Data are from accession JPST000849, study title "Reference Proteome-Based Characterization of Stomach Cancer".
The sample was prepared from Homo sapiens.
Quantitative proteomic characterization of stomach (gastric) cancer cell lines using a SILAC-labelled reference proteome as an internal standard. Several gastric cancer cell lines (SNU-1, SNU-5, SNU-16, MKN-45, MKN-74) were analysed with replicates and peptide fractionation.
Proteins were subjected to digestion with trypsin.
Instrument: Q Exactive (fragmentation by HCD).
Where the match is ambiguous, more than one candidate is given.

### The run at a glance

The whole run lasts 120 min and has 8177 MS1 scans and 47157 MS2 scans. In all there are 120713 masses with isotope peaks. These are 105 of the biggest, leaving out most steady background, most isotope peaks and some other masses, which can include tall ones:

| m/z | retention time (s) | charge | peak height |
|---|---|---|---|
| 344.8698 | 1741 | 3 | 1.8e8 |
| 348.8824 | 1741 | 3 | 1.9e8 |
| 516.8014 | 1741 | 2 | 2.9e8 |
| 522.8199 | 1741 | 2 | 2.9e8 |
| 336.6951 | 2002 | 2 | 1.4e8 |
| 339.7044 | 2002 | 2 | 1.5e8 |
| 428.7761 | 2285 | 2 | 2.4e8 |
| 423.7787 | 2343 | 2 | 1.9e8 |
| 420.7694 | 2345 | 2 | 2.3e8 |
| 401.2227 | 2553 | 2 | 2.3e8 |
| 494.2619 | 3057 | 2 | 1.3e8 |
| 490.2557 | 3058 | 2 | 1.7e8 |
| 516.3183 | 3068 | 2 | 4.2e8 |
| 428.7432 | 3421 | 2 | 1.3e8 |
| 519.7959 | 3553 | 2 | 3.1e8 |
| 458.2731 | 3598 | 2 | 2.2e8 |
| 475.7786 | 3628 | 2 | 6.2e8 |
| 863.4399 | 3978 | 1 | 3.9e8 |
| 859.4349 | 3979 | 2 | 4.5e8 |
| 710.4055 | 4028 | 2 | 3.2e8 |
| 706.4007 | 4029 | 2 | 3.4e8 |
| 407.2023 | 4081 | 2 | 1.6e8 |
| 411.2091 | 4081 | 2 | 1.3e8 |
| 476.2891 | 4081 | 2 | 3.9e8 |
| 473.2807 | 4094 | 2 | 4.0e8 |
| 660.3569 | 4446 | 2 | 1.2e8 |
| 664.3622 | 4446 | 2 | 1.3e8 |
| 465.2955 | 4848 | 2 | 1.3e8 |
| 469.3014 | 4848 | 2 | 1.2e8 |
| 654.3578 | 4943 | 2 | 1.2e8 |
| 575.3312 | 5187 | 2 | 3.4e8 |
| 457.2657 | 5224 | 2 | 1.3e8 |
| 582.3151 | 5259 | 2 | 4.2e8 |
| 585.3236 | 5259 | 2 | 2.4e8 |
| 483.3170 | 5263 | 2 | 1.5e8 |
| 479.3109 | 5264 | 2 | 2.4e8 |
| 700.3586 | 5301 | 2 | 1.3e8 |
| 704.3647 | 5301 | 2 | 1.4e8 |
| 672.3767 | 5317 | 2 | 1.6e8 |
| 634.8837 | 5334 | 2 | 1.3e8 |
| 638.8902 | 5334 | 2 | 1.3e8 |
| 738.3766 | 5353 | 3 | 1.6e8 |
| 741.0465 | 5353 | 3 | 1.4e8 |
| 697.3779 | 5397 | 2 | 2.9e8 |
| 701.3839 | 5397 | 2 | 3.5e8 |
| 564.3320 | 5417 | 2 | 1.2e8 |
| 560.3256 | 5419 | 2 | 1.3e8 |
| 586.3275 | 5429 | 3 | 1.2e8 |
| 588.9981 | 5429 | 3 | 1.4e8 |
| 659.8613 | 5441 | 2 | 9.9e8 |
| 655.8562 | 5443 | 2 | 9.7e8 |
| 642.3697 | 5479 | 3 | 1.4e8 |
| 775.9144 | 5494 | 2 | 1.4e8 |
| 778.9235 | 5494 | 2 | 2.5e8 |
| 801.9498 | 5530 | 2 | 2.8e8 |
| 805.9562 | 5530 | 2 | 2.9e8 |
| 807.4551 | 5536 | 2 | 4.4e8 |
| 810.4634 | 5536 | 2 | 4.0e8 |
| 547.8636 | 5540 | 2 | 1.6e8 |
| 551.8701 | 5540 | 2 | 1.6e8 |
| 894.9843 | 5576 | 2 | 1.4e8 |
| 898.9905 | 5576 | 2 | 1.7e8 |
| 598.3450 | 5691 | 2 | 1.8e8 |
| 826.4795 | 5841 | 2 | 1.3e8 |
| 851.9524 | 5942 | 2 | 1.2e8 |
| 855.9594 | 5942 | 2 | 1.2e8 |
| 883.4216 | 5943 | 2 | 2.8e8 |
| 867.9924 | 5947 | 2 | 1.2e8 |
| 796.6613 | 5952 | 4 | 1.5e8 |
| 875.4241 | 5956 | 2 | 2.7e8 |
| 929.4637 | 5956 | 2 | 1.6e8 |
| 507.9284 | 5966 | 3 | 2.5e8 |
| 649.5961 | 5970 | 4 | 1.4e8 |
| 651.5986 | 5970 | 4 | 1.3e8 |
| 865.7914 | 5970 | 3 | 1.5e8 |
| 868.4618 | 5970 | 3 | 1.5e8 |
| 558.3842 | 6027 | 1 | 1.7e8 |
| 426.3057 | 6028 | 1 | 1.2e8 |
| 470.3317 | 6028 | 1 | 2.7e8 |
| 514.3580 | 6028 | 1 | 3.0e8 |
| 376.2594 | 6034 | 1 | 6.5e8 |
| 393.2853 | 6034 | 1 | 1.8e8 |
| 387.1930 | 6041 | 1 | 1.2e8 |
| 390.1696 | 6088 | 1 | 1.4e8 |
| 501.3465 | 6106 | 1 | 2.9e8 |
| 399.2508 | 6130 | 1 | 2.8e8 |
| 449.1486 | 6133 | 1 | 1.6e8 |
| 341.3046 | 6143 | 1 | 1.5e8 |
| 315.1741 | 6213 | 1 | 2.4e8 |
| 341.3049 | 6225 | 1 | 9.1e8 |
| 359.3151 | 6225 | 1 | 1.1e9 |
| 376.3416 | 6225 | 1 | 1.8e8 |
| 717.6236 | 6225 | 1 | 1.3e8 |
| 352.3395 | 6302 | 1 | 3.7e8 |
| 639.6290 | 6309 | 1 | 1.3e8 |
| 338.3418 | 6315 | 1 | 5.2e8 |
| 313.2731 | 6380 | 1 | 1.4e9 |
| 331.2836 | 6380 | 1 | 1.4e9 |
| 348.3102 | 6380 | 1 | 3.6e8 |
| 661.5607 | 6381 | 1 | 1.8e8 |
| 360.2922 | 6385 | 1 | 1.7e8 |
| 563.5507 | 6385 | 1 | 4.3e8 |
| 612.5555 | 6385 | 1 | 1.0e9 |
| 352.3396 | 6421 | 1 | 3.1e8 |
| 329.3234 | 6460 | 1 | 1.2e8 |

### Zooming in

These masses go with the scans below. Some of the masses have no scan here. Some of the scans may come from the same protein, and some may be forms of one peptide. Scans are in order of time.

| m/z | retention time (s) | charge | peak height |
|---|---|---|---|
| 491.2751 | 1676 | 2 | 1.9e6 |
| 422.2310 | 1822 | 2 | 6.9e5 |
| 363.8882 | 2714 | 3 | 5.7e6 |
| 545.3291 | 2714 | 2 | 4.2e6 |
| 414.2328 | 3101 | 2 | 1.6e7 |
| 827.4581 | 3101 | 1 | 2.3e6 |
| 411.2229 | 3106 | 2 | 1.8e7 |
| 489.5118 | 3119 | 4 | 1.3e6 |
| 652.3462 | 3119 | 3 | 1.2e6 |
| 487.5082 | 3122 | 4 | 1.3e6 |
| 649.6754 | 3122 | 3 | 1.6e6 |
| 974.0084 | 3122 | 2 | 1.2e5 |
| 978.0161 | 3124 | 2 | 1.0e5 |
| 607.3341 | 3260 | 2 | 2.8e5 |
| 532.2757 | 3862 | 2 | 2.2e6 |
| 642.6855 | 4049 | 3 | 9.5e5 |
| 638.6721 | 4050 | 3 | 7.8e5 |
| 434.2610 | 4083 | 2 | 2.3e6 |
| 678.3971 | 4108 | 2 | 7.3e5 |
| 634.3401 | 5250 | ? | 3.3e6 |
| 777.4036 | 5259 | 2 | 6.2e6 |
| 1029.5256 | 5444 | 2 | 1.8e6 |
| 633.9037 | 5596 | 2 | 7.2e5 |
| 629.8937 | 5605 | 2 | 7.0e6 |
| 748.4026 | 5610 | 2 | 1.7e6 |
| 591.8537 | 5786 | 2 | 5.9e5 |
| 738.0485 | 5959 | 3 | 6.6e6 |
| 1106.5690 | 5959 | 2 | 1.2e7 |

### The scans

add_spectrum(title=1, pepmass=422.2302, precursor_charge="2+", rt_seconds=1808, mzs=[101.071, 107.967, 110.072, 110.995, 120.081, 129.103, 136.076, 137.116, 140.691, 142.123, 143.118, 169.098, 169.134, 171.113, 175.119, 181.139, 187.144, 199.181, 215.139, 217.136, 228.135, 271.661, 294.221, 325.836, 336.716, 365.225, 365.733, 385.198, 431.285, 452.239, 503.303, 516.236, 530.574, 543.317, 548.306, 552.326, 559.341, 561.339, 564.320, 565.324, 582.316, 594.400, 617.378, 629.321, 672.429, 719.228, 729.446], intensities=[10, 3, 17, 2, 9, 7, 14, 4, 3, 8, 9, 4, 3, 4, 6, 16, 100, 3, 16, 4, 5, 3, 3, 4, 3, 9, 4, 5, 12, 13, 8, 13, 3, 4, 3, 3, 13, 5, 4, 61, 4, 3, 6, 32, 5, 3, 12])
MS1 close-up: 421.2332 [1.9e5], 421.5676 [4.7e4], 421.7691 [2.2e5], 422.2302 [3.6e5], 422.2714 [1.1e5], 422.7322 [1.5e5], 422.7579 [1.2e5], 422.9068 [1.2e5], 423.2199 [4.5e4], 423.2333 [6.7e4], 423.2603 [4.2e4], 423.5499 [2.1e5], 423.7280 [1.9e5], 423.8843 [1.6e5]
Putative peptide: TILMM[Oxidation]GR[Label:13C(6)] 0.95
Protein: Elongation factor 2 (EEF2, P13639)
Assigned peaks:
ion	m/z
a2	187.144
y5-CH4SO	565.324
y5	629.321
b2	215.139
y1	181.139
y4-CH4SO	452.239
y4	516.236
y3	385.198

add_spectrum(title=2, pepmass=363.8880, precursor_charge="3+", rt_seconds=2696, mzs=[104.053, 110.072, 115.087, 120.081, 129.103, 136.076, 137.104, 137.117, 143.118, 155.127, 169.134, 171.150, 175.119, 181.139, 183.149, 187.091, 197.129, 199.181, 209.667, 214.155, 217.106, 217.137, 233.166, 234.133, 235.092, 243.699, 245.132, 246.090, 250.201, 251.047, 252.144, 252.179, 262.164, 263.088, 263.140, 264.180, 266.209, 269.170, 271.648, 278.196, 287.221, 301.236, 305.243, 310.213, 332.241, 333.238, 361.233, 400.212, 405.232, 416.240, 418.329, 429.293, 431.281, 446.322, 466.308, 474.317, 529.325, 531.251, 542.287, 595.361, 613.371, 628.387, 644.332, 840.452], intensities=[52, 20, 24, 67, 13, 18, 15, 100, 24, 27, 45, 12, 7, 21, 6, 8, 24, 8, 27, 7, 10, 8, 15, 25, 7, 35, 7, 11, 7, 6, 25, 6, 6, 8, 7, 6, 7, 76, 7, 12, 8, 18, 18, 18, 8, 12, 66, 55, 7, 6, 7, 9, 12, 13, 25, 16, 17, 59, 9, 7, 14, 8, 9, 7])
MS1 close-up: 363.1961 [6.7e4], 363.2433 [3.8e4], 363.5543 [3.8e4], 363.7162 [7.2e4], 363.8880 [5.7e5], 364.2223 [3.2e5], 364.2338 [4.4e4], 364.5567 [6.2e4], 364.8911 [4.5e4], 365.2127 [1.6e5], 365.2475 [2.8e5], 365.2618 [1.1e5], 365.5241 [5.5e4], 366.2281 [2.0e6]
Putative peptide: IK[Label:13C(6)15N(2)]PVLMMNK[Label:13C(6)15N(2)] 0.99
Protein: Elongation factor 2 (EEF2, P13639)
Assigned peaks:
ion	m/z
y1-H2O	137.117
y2	269.170
y4	531.251
y3	400.212
M immonium	104.053
y1	155.127
y2-NH3	252.144
internal-PVL	310.213
b4	446.322
internal-K[Label:13C(6)15N(2)]PV	333.238
b4-NH3	429.293
y5	644.332
a4	418.329
b2	250.201
y7	840.452

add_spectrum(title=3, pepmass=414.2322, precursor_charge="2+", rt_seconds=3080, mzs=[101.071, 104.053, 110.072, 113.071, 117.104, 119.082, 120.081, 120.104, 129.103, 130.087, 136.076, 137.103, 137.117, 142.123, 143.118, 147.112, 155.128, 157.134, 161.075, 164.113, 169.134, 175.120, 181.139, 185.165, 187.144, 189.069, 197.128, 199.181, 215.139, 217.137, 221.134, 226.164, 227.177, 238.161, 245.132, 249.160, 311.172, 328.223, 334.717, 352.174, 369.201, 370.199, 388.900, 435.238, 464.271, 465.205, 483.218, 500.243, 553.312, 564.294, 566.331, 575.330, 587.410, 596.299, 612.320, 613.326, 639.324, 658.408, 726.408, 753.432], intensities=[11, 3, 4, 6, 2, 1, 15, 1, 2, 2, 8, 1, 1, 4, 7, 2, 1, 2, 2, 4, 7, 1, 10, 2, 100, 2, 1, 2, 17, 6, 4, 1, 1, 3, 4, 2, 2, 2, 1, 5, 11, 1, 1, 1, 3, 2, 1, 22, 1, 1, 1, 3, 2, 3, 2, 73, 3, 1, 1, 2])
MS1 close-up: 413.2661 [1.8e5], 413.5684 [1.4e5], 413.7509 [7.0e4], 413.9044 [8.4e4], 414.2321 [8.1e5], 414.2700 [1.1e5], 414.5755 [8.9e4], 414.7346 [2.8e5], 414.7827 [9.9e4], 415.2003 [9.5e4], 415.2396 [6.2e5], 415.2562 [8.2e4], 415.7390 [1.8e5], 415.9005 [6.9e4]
Against scan 1, the neutral mass is about 16.00 Da lighter. The peaks in common include scan 1's b2 and y1. Moved by the same mass: that scan's y3 to 369.201, y4 to 500.243, y5 to 613.326.
Putative peptide: TILMMGR[Label:13C(6)] 0.99
Protein: Elongation factor 2 (EEF2, P13639)
Assigned peaks:
ion	m/z
a2	187.144
y5	613.326
y4	500.243
b2	215.139
y3	369.201
y1	181.139
internal-LM-CO	217.137
y3-NH3	352.174
y2-NH3	221.134
internal-LM	245.132
y1-NH3	164.113
M immonium	104.053
y2	238.161
y5-NH3	596.299
internal-MG-CO	161.075
internal-IL-CO	199.181
b3	328.223
internal-MG	189.069
y4-NH3	483.218
b2-H2O	197.128
y6	726.408
internal-IL	227.177

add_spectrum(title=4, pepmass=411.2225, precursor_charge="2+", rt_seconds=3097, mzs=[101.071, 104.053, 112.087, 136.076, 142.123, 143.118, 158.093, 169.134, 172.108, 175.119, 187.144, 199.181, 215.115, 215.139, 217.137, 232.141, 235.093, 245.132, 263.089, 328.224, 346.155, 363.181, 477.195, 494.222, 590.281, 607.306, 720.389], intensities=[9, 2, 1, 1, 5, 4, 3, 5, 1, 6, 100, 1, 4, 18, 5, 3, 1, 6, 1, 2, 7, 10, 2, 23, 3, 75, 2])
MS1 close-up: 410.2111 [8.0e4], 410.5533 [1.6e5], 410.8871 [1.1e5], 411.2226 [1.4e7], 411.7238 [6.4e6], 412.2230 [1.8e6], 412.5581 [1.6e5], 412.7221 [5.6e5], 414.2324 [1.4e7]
Compared with scan 3, the neutral mass is about 6.02 Da lighter. Recurring here: scan 3's b2 and b3. Moved by the same mass: that scan's y1 to 175.119, y2 to 232.141, y3 to 363.181, y4 to 494.222, y5 to 607.306.
Putative peptide: TILMMGR 0.99
Protein: Elongation factor 2 (EEF2, P13639)
Assigned peaks:
ion	m/z
a2	187.144
y5	607.306
y4	494.222
b2	215.139
y3	363.181
y3-NH3	346.155
y1	175.119
internal-LM	245.132
internal-LM-CO	217.137
y2-NH3	215.115
y1-NH3	158.093
y5-NH3	590.281
y2	232.141
M immonium	104.053
y6	720.389
y4-NH3	477.195
b3	328.224
internal-MM-CO	235.093
R-NH3 immonium	112.087
internal-MM	263.089

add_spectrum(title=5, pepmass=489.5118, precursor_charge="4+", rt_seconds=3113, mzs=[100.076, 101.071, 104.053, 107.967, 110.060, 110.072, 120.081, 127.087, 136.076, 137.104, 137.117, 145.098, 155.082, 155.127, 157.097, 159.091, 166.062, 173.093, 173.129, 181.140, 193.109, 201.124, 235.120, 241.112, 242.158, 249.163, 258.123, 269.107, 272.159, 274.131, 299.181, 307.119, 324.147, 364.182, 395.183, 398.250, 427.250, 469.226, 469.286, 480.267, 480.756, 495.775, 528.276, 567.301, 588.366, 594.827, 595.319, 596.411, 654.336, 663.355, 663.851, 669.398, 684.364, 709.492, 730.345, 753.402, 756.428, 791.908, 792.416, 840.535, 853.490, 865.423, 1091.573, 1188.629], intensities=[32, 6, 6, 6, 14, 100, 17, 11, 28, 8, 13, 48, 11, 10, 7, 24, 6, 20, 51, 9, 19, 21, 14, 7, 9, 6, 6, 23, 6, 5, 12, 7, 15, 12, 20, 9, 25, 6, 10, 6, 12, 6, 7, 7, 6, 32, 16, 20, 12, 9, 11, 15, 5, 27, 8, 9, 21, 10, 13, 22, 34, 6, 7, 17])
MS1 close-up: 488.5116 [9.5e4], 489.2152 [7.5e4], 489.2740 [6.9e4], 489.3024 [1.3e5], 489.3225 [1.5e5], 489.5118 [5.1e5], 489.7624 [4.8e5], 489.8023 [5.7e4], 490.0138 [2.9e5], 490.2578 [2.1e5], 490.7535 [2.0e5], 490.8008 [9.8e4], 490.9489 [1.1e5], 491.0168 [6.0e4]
Putative peptide: ATSLAWHPTHPSTVAVGSK[Label:13C(6)15N(2)] 0.99
Protein: DNA damage-binding protein 2 (DDB2, Q92466)
Assigned peaks:
ion	m/z
H immonium	110.072
internal-SL-CO	173.129
a2	145.098
y9	853.490
y12 2+	594.827
y9 2+	427.250
W immonium	159.091
y8	756.428
internal-SL	201.124
b2	173.093
internal-AWH	395.183
y12	1188.629
y7	669.398
internal-WH	324.147
internal-HP	235.120
y1-H2O	137.117
y15 2+ isotope	792.416
y3	299.181
y13 2+ isotope	663.851
b2-H2O	155.082
y1	155.127
y5	469.286
y15 2+	791.908
y4	398.250
y13 2+	663.355
y2	242.158
y15 3+	528.276
y11	1091.573
internal-VG	157.097
internal-SLA	272.159
y10 2+	495.775
internal-AW	258.123

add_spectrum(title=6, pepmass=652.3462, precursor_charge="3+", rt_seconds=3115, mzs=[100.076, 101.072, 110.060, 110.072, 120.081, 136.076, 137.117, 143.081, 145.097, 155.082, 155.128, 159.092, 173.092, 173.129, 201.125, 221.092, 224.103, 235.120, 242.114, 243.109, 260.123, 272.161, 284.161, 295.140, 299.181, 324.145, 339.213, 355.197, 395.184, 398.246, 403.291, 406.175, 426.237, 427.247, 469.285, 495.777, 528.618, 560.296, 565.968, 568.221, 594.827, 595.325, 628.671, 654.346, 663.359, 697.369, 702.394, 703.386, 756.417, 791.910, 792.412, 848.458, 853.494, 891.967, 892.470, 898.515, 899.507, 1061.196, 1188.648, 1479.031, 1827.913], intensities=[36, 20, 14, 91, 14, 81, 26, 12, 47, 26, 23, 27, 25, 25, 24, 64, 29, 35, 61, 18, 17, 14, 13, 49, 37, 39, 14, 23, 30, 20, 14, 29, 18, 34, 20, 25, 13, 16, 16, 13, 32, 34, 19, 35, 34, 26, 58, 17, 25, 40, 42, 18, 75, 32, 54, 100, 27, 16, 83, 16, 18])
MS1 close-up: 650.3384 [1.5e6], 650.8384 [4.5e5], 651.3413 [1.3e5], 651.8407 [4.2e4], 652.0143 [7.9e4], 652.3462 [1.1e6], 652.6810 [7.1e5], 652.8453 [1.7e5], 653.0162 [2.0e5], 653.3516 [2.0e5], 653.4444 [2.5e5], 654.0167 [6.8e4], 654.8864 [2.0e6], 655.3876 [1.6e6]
Same neutral mass as scan 5, at another charge and at about the same time. Shared peaks include that scan's y5, y9, y9 2+, y10 2+, y12, y12 2+, y13 2+ and y15 2+.
Putative peptide: ATSLAWHPTHPSTVAVGSK[Label:13C(6)15N(2)] 0.99
Protein: DNA damage-binding protein 2 (DDB2, Q92466)
Assigned peaks:
ion	m/z
H immonium	110.072
y12	1188.648
y9	853.494
b3-H2O	242.114
y17 2+ isotope	892.470
a2	145.097
y15 2+ isotope	792.412
y15 2+	791.910
internal-WH	324.145
y3	299.181
y13-H2O 2+	654.346
internal-HP	235.120
y9 2+	427.247
y12 2+ isotope	595.325
y13 2+	663.359
y12 2+	594.827
y17 2+	891.967
internal-AWH	395.184
W immonium	159.092
y1-H2O	137.117
b2-H2O	155.082
y10 2+	495.777
b2	173.092
internal-SL-CO	173.129
internal-SL	201.125
b4-H2O	355.197
y1	155.128
y4	398.246
y5	469.285
y18 3+	628.671
b5-H2O	426.237
y16 2+	848.458
b3	260.123
internal-SLA	272.161

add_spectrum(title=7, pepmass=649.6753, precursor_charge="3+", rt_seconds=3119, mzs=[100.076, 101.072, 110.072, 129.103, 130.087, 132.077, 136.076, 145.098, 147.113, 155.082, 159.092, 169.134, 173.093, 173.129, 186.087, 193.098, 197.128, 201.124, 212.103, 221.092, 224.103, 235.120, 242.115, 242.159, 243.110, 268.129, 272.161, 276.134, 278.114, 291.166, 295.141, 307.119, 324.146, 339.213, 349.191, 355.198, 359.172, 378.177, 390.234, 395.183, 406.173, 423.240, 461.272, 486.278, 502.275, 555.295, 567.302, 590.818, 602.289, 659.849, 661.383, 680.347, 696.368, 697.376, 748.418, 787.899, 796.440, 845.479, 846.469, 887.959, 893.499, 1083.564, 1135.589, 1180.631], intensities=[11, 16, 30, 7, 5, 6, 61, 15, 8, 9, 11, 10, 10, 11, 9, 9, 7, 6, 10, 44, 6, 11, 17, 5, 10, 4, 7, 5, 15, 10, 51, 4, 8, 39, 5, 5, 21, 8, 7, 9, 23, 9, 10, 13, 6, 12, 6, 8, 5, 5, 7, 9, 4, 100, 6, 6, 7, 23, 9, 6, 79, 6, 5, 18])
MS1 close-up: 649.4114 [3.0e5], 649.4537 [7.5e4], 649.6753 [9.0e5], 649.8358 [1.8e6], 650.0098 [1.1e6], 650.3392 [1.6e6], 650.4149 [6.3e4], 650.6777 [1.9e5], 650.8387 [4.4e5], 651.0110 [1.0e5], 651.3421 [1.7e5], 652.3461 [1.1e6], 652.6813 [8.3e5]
Compared with scan 6, the neutral mass is about 8.01 Da lighter. Shared peaks include scan 6's b2. Moved by the same mass: scan 6's y1 to 147.113, y3 to 291.166, y4 to 390.234, y5 to 461.272, y9 to 845.479.
Putative peptide: ATSLAWHPTHPSTVAVGSK 0.99
Protein: DNA damage-binding protein 2 (DDB2, Q92466)
Assigned peaks:
ion	m/z
H immonium	110.072
y9	845.479
y12	1180.631
b3-H2O	242.115
a2	145.098
W immonium	159.092
y5	461.272
y3	291.166
b2	173.093
internal-AWH	395.183
b2-H2O	155.082
y9 2+	423.240
y12 2+	590.818
y1	147.113
y4	390.234
y1-H2O	129.103
y6-NH3 2+	272.161
y7	661.383
y11	1083.564
y8	748.418
y15 2+	787.899
y17 2+	887.959
y1-NH3	130.087
b4-H2O	355.198

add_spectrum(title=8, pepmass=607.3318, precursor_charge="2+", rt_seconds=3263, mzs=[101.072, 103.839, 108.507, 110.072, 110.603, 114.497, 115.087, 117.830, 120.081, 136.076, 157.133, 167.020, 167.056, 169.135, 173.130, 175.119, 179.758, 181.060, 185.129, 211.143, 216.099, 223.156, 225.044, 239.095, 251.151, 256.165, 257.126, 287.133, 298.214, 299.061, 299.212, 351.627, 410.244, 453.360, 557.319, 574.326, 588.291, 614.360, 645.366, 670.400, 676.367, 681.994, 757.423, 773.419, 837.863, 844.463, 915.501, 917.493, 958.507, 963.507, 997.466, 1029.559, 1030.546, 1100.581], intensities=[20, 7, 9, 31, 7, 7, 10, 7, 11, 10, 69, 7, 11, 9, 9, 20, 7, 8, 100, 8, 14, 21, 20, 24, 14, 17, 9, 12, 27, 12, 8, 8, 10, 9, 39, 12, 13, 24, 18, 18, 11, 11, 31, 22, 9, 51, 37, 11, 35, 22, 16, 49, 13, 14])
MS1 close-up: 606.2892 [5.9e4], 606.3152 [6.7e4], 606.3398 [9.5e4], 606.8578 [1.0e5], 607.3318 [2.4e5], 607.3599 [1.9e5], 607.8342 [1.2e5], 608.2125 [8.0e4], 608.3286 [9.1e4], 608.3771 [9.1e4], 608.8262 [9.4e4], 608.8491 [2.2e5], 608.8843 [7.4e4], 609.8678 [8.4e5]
Putative peptide: LAANSSLFTQR[Label:13C(6)] 0.90
Protein: Citron Rho-interacting kinase (CIT, O14578)
Assigned peaks:
ion	m/z
b2	185.129
a2	157.133
y7	844.463
y9	1029.559
y4	557.319
y8	958.507
y6	757.423
Q immonium	101.072
y5	670.400
b3	256.165
y10	1100.581
F immonium	120.081
y3	410.244
internal-AAN	257.126

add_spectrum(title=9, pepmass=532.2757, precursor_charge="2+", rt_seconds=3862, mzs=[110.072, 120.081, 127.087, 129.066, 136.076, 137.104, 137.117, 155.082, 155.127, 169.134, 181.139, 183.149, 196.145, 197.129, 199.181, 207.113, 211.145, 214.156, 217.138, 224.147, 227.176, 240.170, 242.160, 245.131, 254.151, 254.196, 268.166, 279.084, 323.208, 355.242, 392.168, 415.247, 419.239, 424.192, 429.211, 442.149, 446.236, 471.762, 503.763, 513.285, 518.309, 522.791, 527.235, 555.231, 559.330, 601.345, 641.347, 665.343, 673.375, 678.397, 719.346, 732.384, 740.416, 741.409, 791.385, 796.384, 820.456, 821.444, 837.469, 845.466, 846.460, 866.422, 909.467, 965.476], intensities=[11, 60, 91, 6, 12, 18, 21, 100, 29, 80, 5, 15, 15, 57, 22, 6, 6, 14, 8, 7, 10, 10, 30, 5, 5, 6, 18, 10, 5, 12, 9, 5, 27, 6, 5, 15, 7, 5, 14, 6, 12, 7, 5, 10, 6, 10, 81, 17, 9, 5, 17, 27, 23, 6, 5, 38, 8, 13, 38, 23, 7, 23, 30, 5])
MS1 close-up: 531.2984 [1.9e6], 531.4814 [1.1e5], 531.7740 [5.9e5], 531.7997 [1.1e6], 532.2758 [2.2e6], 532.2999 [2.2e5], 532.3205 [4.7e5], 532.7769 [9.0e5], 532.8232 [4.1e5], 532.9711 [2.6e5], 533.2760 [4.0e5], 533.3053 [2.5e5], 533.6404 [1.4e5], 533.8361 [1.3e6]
Putative peptide: GPLMM[Oxidation]YISK[Label:13C(6)15N(2)] 0.98
Protein: Elongation factor 2 (EEF2, P13639)
Assigned peaks:
ion	m/z
b2	155.082
a2	127.087
y6	796.384
y2	242.160
y7	909.467
y1	155.127
y6-CH4SO	732.384
y7-CH4SO	845.466
y1-H2O	137.117
b3	268.166
y5	665.343
internal-MM[Oxidation]Y	442.149
y8 2+	503.763
y3	355.242
Y immonium	136.076
y4	518.309
y5-CH4SO	601.345
a3	240.170
internal-LMM[Oxidation]Y	555.231
internal-LMM[Oxidation]	392.168
y2-H2O	224.147
y7-H2O 2+	446.236
internal-M[Oxidation]YI	424.192
y8-CH4SO 2+	471.762

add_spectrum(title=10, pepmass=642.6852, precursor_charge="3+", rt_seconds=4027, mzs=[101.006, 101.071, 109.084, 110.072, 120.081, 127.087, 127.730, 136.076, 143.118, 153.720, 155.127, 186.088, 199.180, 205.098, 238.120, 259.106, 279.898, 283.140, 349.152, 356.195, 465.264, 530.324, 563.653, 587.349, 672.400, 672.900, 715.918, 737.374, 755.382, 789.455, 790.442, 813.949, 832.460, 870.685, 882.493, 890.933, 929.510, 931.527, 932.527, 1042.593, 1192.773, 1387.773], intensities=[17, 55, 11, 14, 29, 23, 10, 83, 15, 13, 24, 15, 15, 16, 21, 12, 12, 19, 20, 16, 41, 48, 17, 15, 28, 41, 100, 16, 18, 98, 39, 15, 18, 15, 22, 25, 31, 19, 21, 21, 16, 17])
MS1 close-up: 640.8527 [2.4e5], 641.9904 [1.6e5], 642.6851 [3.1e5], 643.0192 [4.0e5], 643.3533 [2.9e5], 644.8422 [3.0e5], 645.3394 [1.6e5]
Putative peptide: YGQFSGLNPGGR[Label:13C(6)]PITPPR[Label:13C(6)] 0.90
Protein: Serine/threonine-protein phosphatase PP1-alpha catalytic subunit (PPP1CA, P62136)
Assigned peaks:
ion	m/z
y14 2+	715.918
y15 2+	789.455
Y immonium	136.076
Q immonium	101.071
y10 2+	530.324
y13 2+ isotope	672.900
F immonium	120.081
y13 2+	672.400
b3	349.152
y11 2+	587.349

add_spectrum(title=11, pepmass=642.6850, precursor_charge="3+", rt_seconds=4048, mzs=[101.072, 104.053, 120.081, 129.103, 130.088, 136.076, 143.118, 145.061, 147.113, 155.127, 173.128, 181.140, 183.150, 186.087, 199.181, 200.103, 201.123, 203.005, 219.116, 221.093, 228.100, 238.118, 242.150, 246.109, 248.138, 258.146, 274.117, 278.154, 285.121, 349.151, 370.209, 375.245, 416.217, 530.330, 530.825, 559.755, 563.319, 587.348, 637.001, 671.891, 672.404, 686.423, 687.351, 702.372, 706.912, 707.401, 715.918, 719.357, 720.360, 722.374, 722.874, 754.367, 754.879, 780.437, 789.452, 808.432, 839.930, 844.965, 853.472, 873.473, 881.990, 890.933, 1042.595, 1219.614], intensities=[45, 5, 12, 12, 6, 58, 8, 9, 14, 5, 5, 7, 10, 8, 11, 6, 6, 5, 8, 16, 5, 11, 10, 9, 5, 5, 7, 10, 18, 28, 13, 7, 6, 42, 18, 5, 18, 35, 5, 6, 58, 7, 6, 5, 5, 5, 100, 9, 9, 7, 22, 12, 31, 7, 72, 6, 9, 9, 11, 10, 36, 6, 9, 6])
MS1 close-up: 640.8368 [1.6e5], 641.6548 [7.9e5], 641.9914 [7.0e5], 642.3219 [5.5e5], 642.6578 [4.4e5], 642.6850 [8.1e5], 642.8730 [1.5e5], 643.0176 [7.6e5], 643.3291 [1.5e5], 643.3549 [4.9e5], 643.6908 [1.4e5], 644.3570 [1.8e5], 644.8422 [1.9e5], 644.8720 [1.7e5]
Same precursor as scan 10 and at about the same time. Shared peaks include scan 10's b3, y10 2+, y11 2+, y13 2+, y14 2+ and y15 2+.
Putative peptide: YGQFSGLNPGGR[Label:13C(6)]PITPPR[Label:13C(6)] 0.99
Protein: Serine/threonine-protein phosphatase PP1-alpha catalytic subunit (PPP1CA, P62136)
Assigned peaks:
ion	m/z
y14 2+	715.918
y15 2+	789.452
Y immonium	136.076
y13 2+	672.404
Q immonium	101.072
y10 2+	530.330
y17 2+	881.990
y11 2+	587.348
b3	349.151
b2	221.093
F immonium	120.081
y16 2+	853.472
internal-SG	145.061
y16-NH3 2+	844.965
internal-GQ	186.087
y3	375.245
y6	686.423
y15-H2O 2+	780.437
y1	181.140
y14-H2O 2+	706.912
y14-NH3 2+	707.401
internal-SGL	258.146
precursor-NH3 3+	637.001

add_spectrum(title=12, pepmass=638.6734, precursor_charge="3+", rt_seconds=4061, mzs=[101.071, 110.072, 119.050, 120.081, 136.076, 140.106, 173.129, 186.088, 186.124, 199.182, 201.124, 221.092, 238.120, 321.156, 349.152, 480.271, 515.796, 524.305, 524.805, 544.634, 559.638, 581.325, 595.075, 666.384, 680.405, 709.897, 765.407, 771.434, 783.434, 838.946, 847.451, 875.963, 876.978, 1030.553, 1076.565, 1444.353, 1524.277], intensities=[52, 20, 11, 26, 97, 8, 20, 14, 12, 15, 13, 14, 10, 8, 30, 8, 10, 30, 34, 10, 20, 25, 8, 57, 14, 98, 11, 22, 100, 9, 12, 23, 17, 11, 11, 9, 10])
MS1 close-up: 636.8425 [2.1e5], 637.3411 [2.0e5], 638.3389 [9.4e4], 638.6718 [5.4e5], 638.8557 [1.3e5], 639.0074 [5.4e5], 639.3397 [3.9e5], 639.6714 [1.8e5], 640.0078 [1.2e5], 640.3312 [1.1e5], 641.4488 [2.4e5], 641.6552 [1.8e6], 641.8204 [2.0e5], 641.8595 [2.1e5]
Compared with scan 11, this peptide measures about 12.03 Da lighter. Shared peaks include scan 11's b2 and b3. Moved by the same mass, divided by the ion's charge: that scan's y10 2+ to 524.305, y11 2+ to 581.325, y13 2+ to 666.384, y14 2+ to 709.897, y15 2+ to 783.434.
Putative peptide: YGQFSGLNPGGRPITPPR 0.90
Protein: Serine/threonine-protein phosphatase PP1-alpha catalytic subunit (PPP1CA, P62136)
Assigned peaks:
ion	m/z
y15 2+	783.434
y14 2+	709.897
Y immonium	136.076
y13 2+	666.384
Q immonium	101.071
y10 2+ isotope	524.805
y10 2+	524.305
b3	349.152
F immonium	120.081
y11 2+	581.325
y17 2+	875.963
internal-GQ	186.088
b2	221.092
y6	680.405
y16 2+	847.451
y10-NH3 2+	515.796
y16-NH3 2+	838.946
a3	321.156

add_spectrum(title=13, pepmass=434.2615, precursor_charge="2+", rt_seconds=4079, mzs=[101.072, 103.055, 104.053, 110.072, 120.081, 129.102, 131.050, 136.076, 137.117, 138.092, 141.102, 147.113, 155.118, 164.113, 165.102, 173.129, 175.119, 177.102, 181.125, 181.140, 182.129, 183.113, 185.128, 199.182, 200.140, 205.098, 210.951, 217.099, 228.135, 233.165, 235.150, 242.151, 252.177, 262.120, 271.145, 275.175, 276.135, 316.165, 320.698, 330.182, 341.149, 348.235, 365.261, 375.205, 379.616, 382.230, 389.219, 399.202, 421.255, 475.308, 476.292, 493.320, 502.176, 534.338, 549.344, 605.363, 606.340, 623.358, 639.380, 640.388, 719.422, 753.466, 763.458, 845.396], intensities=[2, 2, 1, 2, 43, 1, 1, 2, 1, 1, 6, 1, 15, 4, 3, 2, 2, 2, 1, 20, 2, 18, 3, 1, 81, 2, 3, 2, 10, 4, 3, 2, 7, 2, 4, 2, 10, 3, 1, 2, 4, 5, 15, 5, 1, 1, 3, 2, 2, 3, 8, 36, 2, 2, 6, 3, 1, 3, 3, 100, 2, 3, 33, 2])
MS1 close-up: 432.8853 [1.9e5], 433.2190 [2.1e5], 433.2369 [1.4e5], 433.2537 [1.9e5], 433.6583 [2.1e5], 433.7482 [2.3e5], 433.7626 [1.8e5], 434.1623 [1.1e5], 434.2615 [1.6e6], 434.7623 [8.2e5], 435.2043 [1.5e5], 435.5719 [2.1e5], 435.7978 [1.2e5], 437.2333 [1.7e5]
Putative peptide: NLFQLAR[Label:13C(6)] 0.99
Protein: Vacuolar protein sorting-associated protein 4B (VPS4B, O75351)
Assigned peaks:
ion	m/z
y5	640.388
a2	200.140
F immonium	120.081
y4	493.320
y1	181.140
y3	365.261
b2	228.135
internal-FQ	276.135
y4-NH3	476.292
y2	252.177
y3-NH3	348.235
b3	375.205
y1-NH3	164.113
y4-H2O	475.308
y2-NH3	235.150
y6	753.466
y5-NH3	623.358
internal-LFQ	389.219
internal-LA	185.128
internal-QL	242.151
Q immonium	101.072
y5 2+	320.698

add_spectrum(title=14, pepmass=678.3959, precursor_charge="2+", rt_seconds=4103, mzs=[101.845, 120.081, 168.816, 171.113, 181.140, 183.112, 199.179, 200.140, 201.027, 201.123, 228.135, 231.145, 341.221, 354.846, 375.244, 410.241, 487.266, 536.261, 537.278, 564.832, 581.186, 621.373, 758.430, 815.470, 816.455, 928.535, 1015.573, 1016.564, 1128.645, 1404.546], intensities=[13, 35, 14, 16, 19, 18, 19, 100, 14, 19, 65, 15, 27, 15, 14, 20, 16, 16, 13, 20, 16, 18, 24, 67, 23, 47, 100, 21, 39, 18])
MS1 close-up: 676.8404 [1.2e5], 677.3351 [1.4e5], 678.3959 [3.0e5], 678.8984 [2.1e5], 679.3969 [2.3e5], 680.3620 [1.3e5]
Putative peptide: NLLSLGHNNIVR[Label:13C(6)] 0.99
Protein: Cleavage stimulation factor subunit 1 (CSTF1, Q05048)
Assigned peaks:
ion	m/z
a2	200.140
y9	1015.573
y7	815.470
b2	228.135
y8	928.535
y10	1128.645
b3	341.221
y6	758.430
b4-H2O	410.241
y10 2+	564.832
internal-LS	201.123
y1	181.140
y5	621.373
internal-LS-H2O	183.112
internal-LG	171.113

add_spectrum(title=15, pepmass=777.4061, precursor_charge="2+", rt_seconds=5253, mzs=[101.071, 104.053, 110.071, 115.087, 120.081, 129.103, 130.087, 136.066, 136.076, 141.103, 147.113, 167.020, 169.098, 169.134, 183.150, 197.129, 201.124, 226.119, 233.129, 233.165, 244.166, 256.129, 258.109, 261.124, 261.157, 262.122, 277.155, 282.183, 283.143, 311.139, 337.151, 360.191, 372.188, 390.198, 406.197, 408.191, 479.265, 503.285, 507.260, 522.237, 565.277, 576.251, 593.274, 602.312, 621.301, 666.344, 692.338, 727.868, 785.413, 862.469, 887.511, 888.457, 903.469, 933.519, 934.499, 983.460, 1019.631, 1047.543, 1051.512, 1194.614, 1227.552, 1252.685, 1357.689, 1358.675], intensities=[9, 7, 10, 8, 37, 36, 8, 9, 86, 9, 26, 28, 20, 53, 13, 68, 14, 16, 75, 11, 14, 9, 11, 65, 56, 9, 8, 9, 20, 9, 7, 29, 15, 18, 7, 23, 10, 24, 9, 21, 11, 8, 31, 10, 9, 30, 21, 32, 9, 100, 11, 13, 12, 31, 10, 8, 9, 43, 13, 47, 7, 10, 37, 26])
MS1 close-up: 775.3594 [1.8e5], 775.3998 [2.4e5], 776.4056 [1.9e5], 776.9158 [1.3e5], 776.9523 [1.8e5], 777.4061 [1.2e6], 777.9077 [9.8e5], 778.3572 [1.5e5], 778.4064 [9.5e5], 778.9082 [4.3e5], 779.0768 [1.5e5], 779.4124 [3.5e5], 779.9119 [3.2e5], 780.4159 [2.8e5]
Putative peptide: VPYFNAPVYLENK 0.99
Protein: H/ACA ribonucleoprotein complex subunit 1 (GAR1, Q9NY12)
Assigned peaks:
ion	m/z
y7	862.469
Y immonium	136.076
internal-PY-CO	233.129
b2	197.129
internal-PY	261.124
y2	261.157
a2	169.134
y10	1194.614
y9	1047.543
F immonium	120.081
y11	1357.689
y1-H2O	129.103
y12 2+	727.868
internal-PYFNA	593.274
y8	933.519
y5	666.344
b3	360.191
y1	147.113
y4	503.285
internal-PYF	408.191
internal-PYFN	522.237
b6	692.338
internal-YF-CO	283.143
internal-AP	169.098
y3	390.198
y3-H2O	372.188
b9	1051.512
b8	888.457
a4	479.265
b5	621.301
b4	507.260
internal-YF	311.139
internal-AP-CO	141.103
y1-NH3	130.087
internal-YL	277.155
internal-YLE	406.197

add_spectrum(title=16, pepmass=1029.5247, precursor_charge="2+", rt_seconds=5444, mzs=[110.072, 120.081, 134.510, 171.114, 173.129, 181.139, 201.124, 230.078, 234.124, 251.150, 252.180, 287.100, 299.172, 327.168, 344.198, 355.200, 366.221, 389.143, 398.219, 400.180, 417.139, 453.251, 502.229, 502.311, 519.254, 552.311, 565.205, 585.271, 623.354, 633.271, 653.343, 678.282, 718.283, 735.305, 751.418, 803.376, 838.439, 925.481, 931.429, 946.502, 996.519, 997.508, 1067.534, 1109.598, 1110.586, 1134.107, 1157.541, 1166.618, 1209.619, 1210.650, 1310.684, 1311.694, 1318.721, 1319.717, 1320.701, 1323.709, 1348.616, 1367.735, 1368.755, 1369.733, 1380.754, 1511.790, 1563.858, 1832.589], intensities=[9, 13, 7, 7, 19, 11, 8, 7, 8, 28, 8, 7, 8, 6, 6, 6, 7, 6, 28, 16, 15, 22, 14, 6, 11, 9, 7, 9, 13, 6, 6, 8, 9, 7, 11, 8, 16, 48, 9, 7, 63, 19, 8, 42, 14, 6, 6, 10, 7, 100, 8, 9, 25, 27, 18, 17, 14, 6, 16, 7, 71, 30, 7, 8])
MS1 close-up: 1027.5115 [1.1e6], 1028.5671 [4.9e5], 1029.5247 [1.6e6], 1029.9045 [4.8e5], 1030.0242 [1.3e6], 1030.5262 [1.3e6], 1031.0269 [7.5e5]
Putative peptide: LGNDFMGITLASSQAVSNAR[Label:13C(6)] 0.99
Protein: Glyoxalase domain-containing protein 4 (GLOD4, Q9HC38)
Assigned peaks:
ion	m/z
y12	1210.650
y14	1380.754
y10	996.519
y9	925.481
y11	1109.598
y15	1511.790
y4	453.251
y13	1323.709
b4	400.180
y8	838.439
y6	623.354
F immonium	120.081
y7	751.418
y1	181.139
y5	552.311
b7-NH3	718.283
b9-H2O	931.429
internal-QAV	299.172
b6	678.282
y2	252.180
internal-ND	230.078
b7	735.305
internal-GND	287.100
y3	366.221
b2	171.114

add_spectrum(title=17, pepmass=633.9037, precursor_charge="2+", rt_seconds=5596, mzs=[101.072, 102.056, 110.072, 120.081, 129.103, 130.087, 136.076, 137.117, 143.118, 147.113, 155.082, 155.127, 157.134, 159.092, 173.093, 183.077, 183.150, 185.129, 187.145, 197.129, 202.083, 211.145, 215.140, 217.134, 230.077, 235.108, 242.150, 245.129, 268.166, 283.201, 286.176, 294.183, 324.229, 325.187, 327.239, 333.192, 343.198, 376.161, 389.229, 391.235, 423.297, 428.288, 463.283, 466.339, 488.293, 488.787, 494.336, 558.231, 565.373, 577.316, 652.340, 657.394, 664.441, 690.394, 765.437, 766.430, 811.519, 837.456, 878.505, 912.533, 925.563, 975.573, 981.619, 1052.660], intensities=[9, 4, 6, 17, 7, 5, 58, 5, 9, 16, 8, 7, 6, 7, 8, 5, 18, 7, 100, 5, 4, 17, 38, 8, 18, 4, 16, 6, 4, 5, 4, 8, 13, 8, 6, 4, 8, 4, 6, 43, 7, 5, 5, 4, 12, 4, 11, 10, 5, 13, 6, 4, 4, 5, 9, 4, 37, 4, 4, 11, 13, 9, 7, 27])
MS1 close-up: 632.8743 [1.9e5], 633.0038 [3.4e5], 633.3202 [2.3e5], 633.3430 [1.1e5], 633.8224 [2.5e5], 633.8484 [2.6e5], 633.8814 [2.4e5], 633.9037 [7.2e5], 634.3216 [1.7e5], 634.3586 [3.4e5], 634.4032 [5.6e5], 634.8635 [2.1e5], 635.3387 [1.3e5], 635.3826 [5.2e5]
Putative peptide: TLAGLPLLVAYK[Label:13C(6)15N(2)] 0.90
Protein: Eukaryotic translation initiation factor 5B (EIF5B, O60841)
Assigned peaks:
ion	m/z
a2	187.145
Y immonium	136.076
b2	215.140
y7	811.519
y10	1052.660
internal-LP-CO	183.150
internal-LP	211.145
internal-LAG	242.150
internal-LPL	324.229
y4	488.293
internal-PLLVA	494.336
b4-H2O	325.187
b4	343.198
internal-LA	185.129
y9	981.619
y1	155.127
internal-PLLV	423.297
internal-LA-CO	157.134
y3	389.229
b2-H2O	197.129
y1-H2O	137.117
b3	286.176
internal-PLLVAY	657.394
b3-H2O	268.166
internal-AY	235.108

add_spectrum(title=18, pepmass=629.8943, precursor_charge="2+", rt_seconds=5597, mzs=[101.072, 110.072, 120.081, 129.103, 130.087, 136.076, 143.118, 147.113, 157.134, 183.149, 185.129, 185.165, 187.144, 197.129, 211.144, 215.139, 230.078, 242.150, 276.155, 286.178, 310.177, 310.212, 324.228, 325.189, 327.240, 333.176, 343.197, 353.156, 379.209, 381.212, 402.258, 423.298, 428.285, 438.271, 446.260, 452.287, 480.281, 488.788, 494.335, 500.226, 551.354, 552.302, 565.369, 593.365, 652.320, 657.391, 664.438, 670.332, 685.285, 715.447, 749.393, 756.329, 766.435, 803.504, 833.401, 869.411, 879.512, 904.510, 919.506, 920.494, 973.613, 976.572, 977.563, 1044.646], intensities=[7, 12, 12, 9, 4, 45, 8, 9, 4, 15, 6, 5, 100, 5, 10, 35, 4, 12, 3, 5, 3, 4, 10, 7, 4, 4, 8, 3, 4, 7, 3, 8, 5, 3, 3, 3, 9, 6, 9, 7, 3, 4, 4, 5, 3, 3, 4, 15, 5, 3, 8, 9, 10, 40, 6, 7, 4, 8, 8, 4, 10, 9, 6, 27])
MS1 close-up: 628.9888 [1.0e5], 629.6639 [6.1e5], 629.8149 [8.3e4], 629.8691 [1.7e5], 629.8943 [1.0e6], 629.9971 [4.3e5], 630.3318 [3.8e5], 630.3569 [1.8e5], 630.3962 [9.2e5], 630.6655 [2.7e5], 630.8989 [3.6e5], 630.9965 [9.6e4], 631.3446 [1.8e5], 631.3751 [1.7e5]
Relative to scan 17, the neutral mass is about 8.02 Da lighter. The peaks in common include scan 17's b2, b3 and b4. Moved by the same mass: that scan's y1 to 147.113, y3 to 381.212, y4 to 480.281, y7 to 803.504, y9 to 973.613.
Putative peptide: TLAGLPLLVAYK 0.99
Protein: Eukaryotic translation initiation factor 5B (EIF5B, O60841)
Assigned peaks:
ion	m/z
a2	187.144
Y immonium	136.076
y7	803.504
b2	215.139
y10	1044.646
internal-LP-CO	183.149
internal-LAG	242.150
internal-LP	211.144
y9	973.613
internal-LPL	324.228
y1	147.113
y1-H2O	129.103
internal-PLLVA	494.335
y4	480.281
b4	343.197
internal-PLLV	423.298
b4-H2O	325.189
y3	381.212
internal-LA	185.129
b3	286.178
y5	593.365
b2-H2O	197.129
internal-LA-CO	157.134
y1-NH3	130.087
b5-H2O	438.271
y7 2+	402.258
y2	310.177

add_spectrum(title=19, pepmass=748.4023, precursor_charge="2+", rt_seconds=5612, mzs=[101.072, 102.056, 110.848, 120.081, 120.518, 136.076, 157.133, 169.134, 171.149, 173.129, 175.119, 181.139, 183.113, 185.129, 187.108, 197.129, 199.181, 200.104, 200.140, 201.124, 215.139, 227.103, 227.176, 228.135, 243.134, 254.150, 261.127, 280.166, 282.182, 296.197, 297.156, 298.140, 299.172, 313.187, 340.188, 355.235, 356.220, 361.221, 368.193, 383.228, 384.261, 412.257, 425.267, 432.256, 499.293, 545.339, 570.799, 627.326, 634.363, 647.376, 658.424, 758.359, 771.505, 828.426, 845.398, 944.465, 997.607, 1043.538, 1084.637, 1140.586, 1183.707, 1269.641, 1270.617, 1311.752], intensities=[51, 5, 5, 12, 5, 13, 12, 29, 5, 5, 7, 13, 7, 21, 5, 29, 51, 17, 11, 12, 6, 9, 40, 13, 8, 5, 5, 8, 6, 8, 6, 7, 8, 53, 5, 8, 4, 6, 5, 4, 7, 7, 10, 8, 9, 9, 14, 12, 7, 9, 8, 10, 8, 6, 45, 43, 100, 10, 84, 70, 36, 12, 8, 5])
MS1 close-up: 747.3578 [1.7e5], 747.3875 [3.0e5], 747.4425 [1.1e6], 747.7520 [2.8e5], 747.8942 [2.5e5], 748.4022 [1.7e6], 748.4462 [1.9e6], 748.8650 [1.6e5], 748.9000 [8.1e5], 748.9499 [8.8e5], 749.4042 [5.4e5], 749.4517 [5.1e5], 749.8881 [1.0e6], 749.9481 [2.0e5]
Putative peptide: LLEPVVSMSDMLR[Label:13C(6)] 0.99
Protein: Vacuolar protein sorting-associated protein 4B (VPS4B, O75351)
Assigned peaks:
ion	m/z
y10	1140.586
a2	199.181
y7	845.398
y8	944.465
b2	227.176
y10 2+	570.799
y1	181.139
y11	1269.641
y5	627.326
y9	1043.538
y3	425.267
y6	758.359
internal-PVV	296.197
internal-LEP	340.188
E immonium	102.056
b3	356.220
internal-PVVS	383.228

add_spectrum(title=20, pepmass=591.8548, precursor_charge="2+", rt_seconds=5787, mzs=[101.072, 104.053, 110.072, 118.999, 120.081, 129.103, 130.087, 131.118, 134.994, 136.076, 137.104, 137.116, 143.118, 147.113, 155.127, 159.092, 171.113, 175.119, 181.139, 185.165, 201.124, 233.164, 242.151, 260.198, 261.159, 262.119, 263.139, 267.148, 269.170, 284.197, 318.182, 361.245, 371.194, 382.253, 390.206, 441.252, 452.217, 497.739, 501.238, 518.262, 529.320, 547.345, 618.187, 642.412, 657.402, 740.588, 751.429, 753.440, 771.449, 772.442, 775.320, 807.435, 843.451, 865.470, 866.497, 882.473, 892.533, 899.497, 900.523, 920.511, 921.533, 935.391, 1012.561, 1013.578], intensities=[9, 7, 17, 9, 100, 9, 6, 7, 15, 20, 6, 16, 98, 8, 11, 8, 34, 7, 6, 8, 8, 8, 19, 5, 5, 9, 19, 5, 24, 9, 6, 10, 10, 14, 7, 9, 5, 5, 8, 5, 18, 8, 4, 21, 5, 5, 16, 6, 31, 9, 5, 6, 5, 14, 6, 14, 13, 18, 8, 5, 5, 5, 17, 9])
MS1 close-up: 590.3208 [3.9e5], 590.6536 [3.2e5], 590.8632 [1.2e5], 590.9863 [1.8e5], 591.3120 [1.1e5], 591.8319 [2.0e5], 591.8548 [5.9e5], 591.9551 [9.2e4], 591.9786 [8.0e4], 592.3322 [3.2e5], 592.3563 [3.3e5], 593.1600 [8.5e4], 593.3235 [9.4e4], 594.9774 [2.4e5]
Putative peptide: GILQELFLNK[Label:13C(6)15N(2)] 0.99
Protein: Serine/threonine-protein phosphatase 1 regulatory subunit 10 (PPP1R10, Q96QC0)
Assigned peaks:
ion	m/z
F immonium	120.081
a2	143.118
b2	171.113
y6	771.449
y2	269.170
y5	642.412
internal-LQ	242.151
y4	529.320
y7	899.497
y1-H2O	137.116
y7-NH3	882.473
y3	382.253
y1	155.127
internal-LQE	371.194
b3	284.197
Q immonium	101.072
y7-H2O 2+	441.252
internal-LF-CO	233.164
y6-H2O	753.440
internal-QELF	518.262
internal-LF	261.159

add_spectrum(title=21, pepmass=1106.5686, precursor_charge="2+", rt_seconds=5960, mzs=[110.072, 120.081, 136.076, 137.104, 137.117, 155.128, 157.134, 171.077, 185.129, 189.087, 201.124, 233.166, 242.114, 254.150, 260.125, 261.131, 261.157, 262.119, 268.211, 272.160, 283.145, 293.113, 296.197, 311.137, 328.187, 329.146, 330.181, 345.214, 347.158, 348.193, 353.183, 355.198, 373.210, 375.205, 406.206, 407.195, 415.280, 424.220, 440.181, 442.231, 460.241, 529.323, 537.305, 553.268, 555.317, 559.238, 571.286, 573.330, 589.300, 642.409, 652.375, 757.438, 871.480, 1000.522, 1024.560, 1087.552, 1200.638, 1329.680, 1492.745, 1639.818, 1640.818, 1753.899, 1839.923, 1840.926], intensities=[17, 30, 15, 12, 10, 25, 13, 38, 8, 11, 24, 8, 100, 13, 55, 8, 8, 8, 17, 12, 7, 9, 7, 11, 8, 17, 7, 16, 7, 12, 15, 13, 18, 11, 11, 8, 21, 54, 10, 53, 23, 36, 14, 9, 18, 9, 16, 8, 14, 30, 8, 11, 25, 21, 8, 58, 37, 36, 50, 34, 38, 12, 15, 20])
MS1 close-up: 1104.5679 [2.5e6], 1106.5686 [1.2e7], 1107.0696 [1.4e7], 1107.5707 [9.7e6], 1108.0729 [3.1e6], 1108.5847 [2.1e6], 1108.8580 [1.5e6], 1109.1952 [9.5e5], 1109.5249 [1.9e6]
Putative peptide: STAISLFYELSENDLNFIK[Label:13C(6)15N(2)] 0.99
Protein: Elongation factor 2 (EEF2, P13639)
Assigned peaks:
ion	m/z
b3-H2O	242.114
y9	1087.552
b3	260.125
b5-H2O	442.231
y12	1492.745
y13 isotope	1640.818
b2-H2O	171.077
y10	1200.638
y11	1329.680
y4	529.323
y13	1639.818
y5	642.409
F immonium	120.081
y1	155.128
y7	871.480
internal-IS	201.124
b5	460.241
y8	1000.522
y3	415.280
y15 isotope	1840.926
b6-H2O	555.317
b4	373.210
y2	268.211
a4	345.214
y15	1839.923
Y immonium	136.076
internal-AI-CO	157.134
internal-AIS-H2O	254.150
b4-H2O	355.198
internal-SLF	348.193
internal-AIS	272.160
b2	189.087
internal-LNF	375.205
y6	757.438
y1-H2O	137.117
internal-FYE	440.181
internal-YE	293.113
internal-LFYE	553.268
internal-AI	185.129
internal-NF	262.119
b6	573.330
internal-SLF-H2O	330.181

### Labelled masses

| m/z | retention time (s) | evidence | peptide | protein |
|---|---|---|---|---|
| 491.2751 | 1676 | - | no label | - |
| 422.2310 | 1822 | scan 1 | TILMM[Oxidation]GR[Label:13C(6)] | EEF2 |
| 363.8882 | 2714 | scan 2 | IK[Label:13C(6)15N(2)]PVLMMNK[Label:13C(6)15N(2)] | EEF2 |
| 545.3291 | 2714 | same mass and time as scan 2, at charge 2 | IK[Label:13C(6)15N(2)]PVLMMNK[Label:13C(6)15N(2)] | EEF2 |
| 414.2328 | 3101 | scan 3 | TILMMGR[Label:13C(6)] | EEF2 |
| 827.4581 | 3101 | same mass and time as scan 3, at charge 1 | TILMMGR[Label:13C(6)] | EEF2 |
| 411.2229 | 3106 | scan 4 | TILMMGR | EEF2 |
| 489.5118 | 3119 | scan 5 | ATSLAWHPTHPSTVAVGSK[Label:13C(6)15N(2)] | DDB2 |
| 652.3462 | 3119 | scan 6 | ATSLAWHPTHPSTVAVGSK[Label:13C(6)15N(2)] | DDB2 |
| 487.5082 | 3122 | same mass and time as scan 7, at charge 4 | ATSLAWHPTHPSTVAVGSK | DDB2 |
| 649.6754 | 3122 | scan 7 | ATSLAWHPTHPSTVAVGSK | DDB2 |
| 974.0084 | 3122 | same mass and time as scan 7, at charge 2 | ATSLAWHPTHPSTVAVGSK | DDB2 |
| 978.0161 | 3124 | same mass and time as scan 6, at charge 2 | ATSLAWHPTHPSTVAVGSK[Label:13C(6)15N(2)] | DDB2 |
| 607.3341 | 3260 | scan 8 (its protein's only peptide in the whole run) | LAANSSLFTQR[Label:13C(6)] | CIT (rests on one peptide) |
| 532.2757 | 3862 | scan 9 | GPLMM[Oxidation]YISK[Label:13C(6)15N(2)] | EEF2 |
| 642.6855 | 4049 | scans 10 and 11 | YGQFSGLNPGGR[Label:13C(6)]PITPPR[Label:13C(6)] | PPP1CA |
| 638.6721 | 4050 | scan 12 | YGQFSGLNPGGRPITPPR | PPP1CA |
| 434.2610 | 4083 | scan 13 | NLFQLAR[Label:13C(6)] | VPS4B |
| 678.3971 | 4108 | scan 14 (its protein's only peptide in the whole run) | NLLSLGHNNIVR[Label:13C(6)] | CSTF1 (rests on one peptide) |
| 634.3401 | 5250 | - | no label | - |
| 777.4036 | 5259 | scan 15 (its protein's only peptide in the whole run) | VPYFNAPVYLENK | GAR1 (rests on one peptide) |
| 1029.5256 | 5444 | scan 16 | LGNDFMGITLASSQAVSNAR[Label:13C(6)] | GLOD4 |
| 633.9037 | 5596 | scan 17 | TLAGLPLLVAYK[Label:13C(6)15N(2)] | EIF5B |
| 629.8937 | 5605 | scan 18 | TLAGLPLLVAYK | EIF5B |
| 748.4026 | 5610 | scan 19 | LLEPVVSMSDMLR[Label:13C(6)] | VPS4B |
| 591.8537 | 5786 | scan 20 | GILQELFLNK[Label:13C(6)15N(2)] | PPP1R10 |
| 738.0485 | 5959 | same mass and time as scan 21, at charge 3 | STAISLFYELSENDLNFIK[Label:13C(6)15N(2)] | EEF2 |
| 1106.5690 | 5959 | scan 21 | STAISLFYELSENDLNFIK[Label:13C(6)15N(2)] | EEF2 |

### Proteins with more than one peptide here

- Scans 1, 2, 3, 4, 9 and 21: 4 peptides of Elongation factor 2 (EEF2, P13639). These scans cover residues 72-90, 151-159, 392-400 and 450-456 of its 858 residues.
- Scans 13 and 19: 2 peptides of Vacuolar protein sorting-associated protein 4B (VPS4B, O75351). These scans cover residues 218-224 and 404-416 of its 444 residues.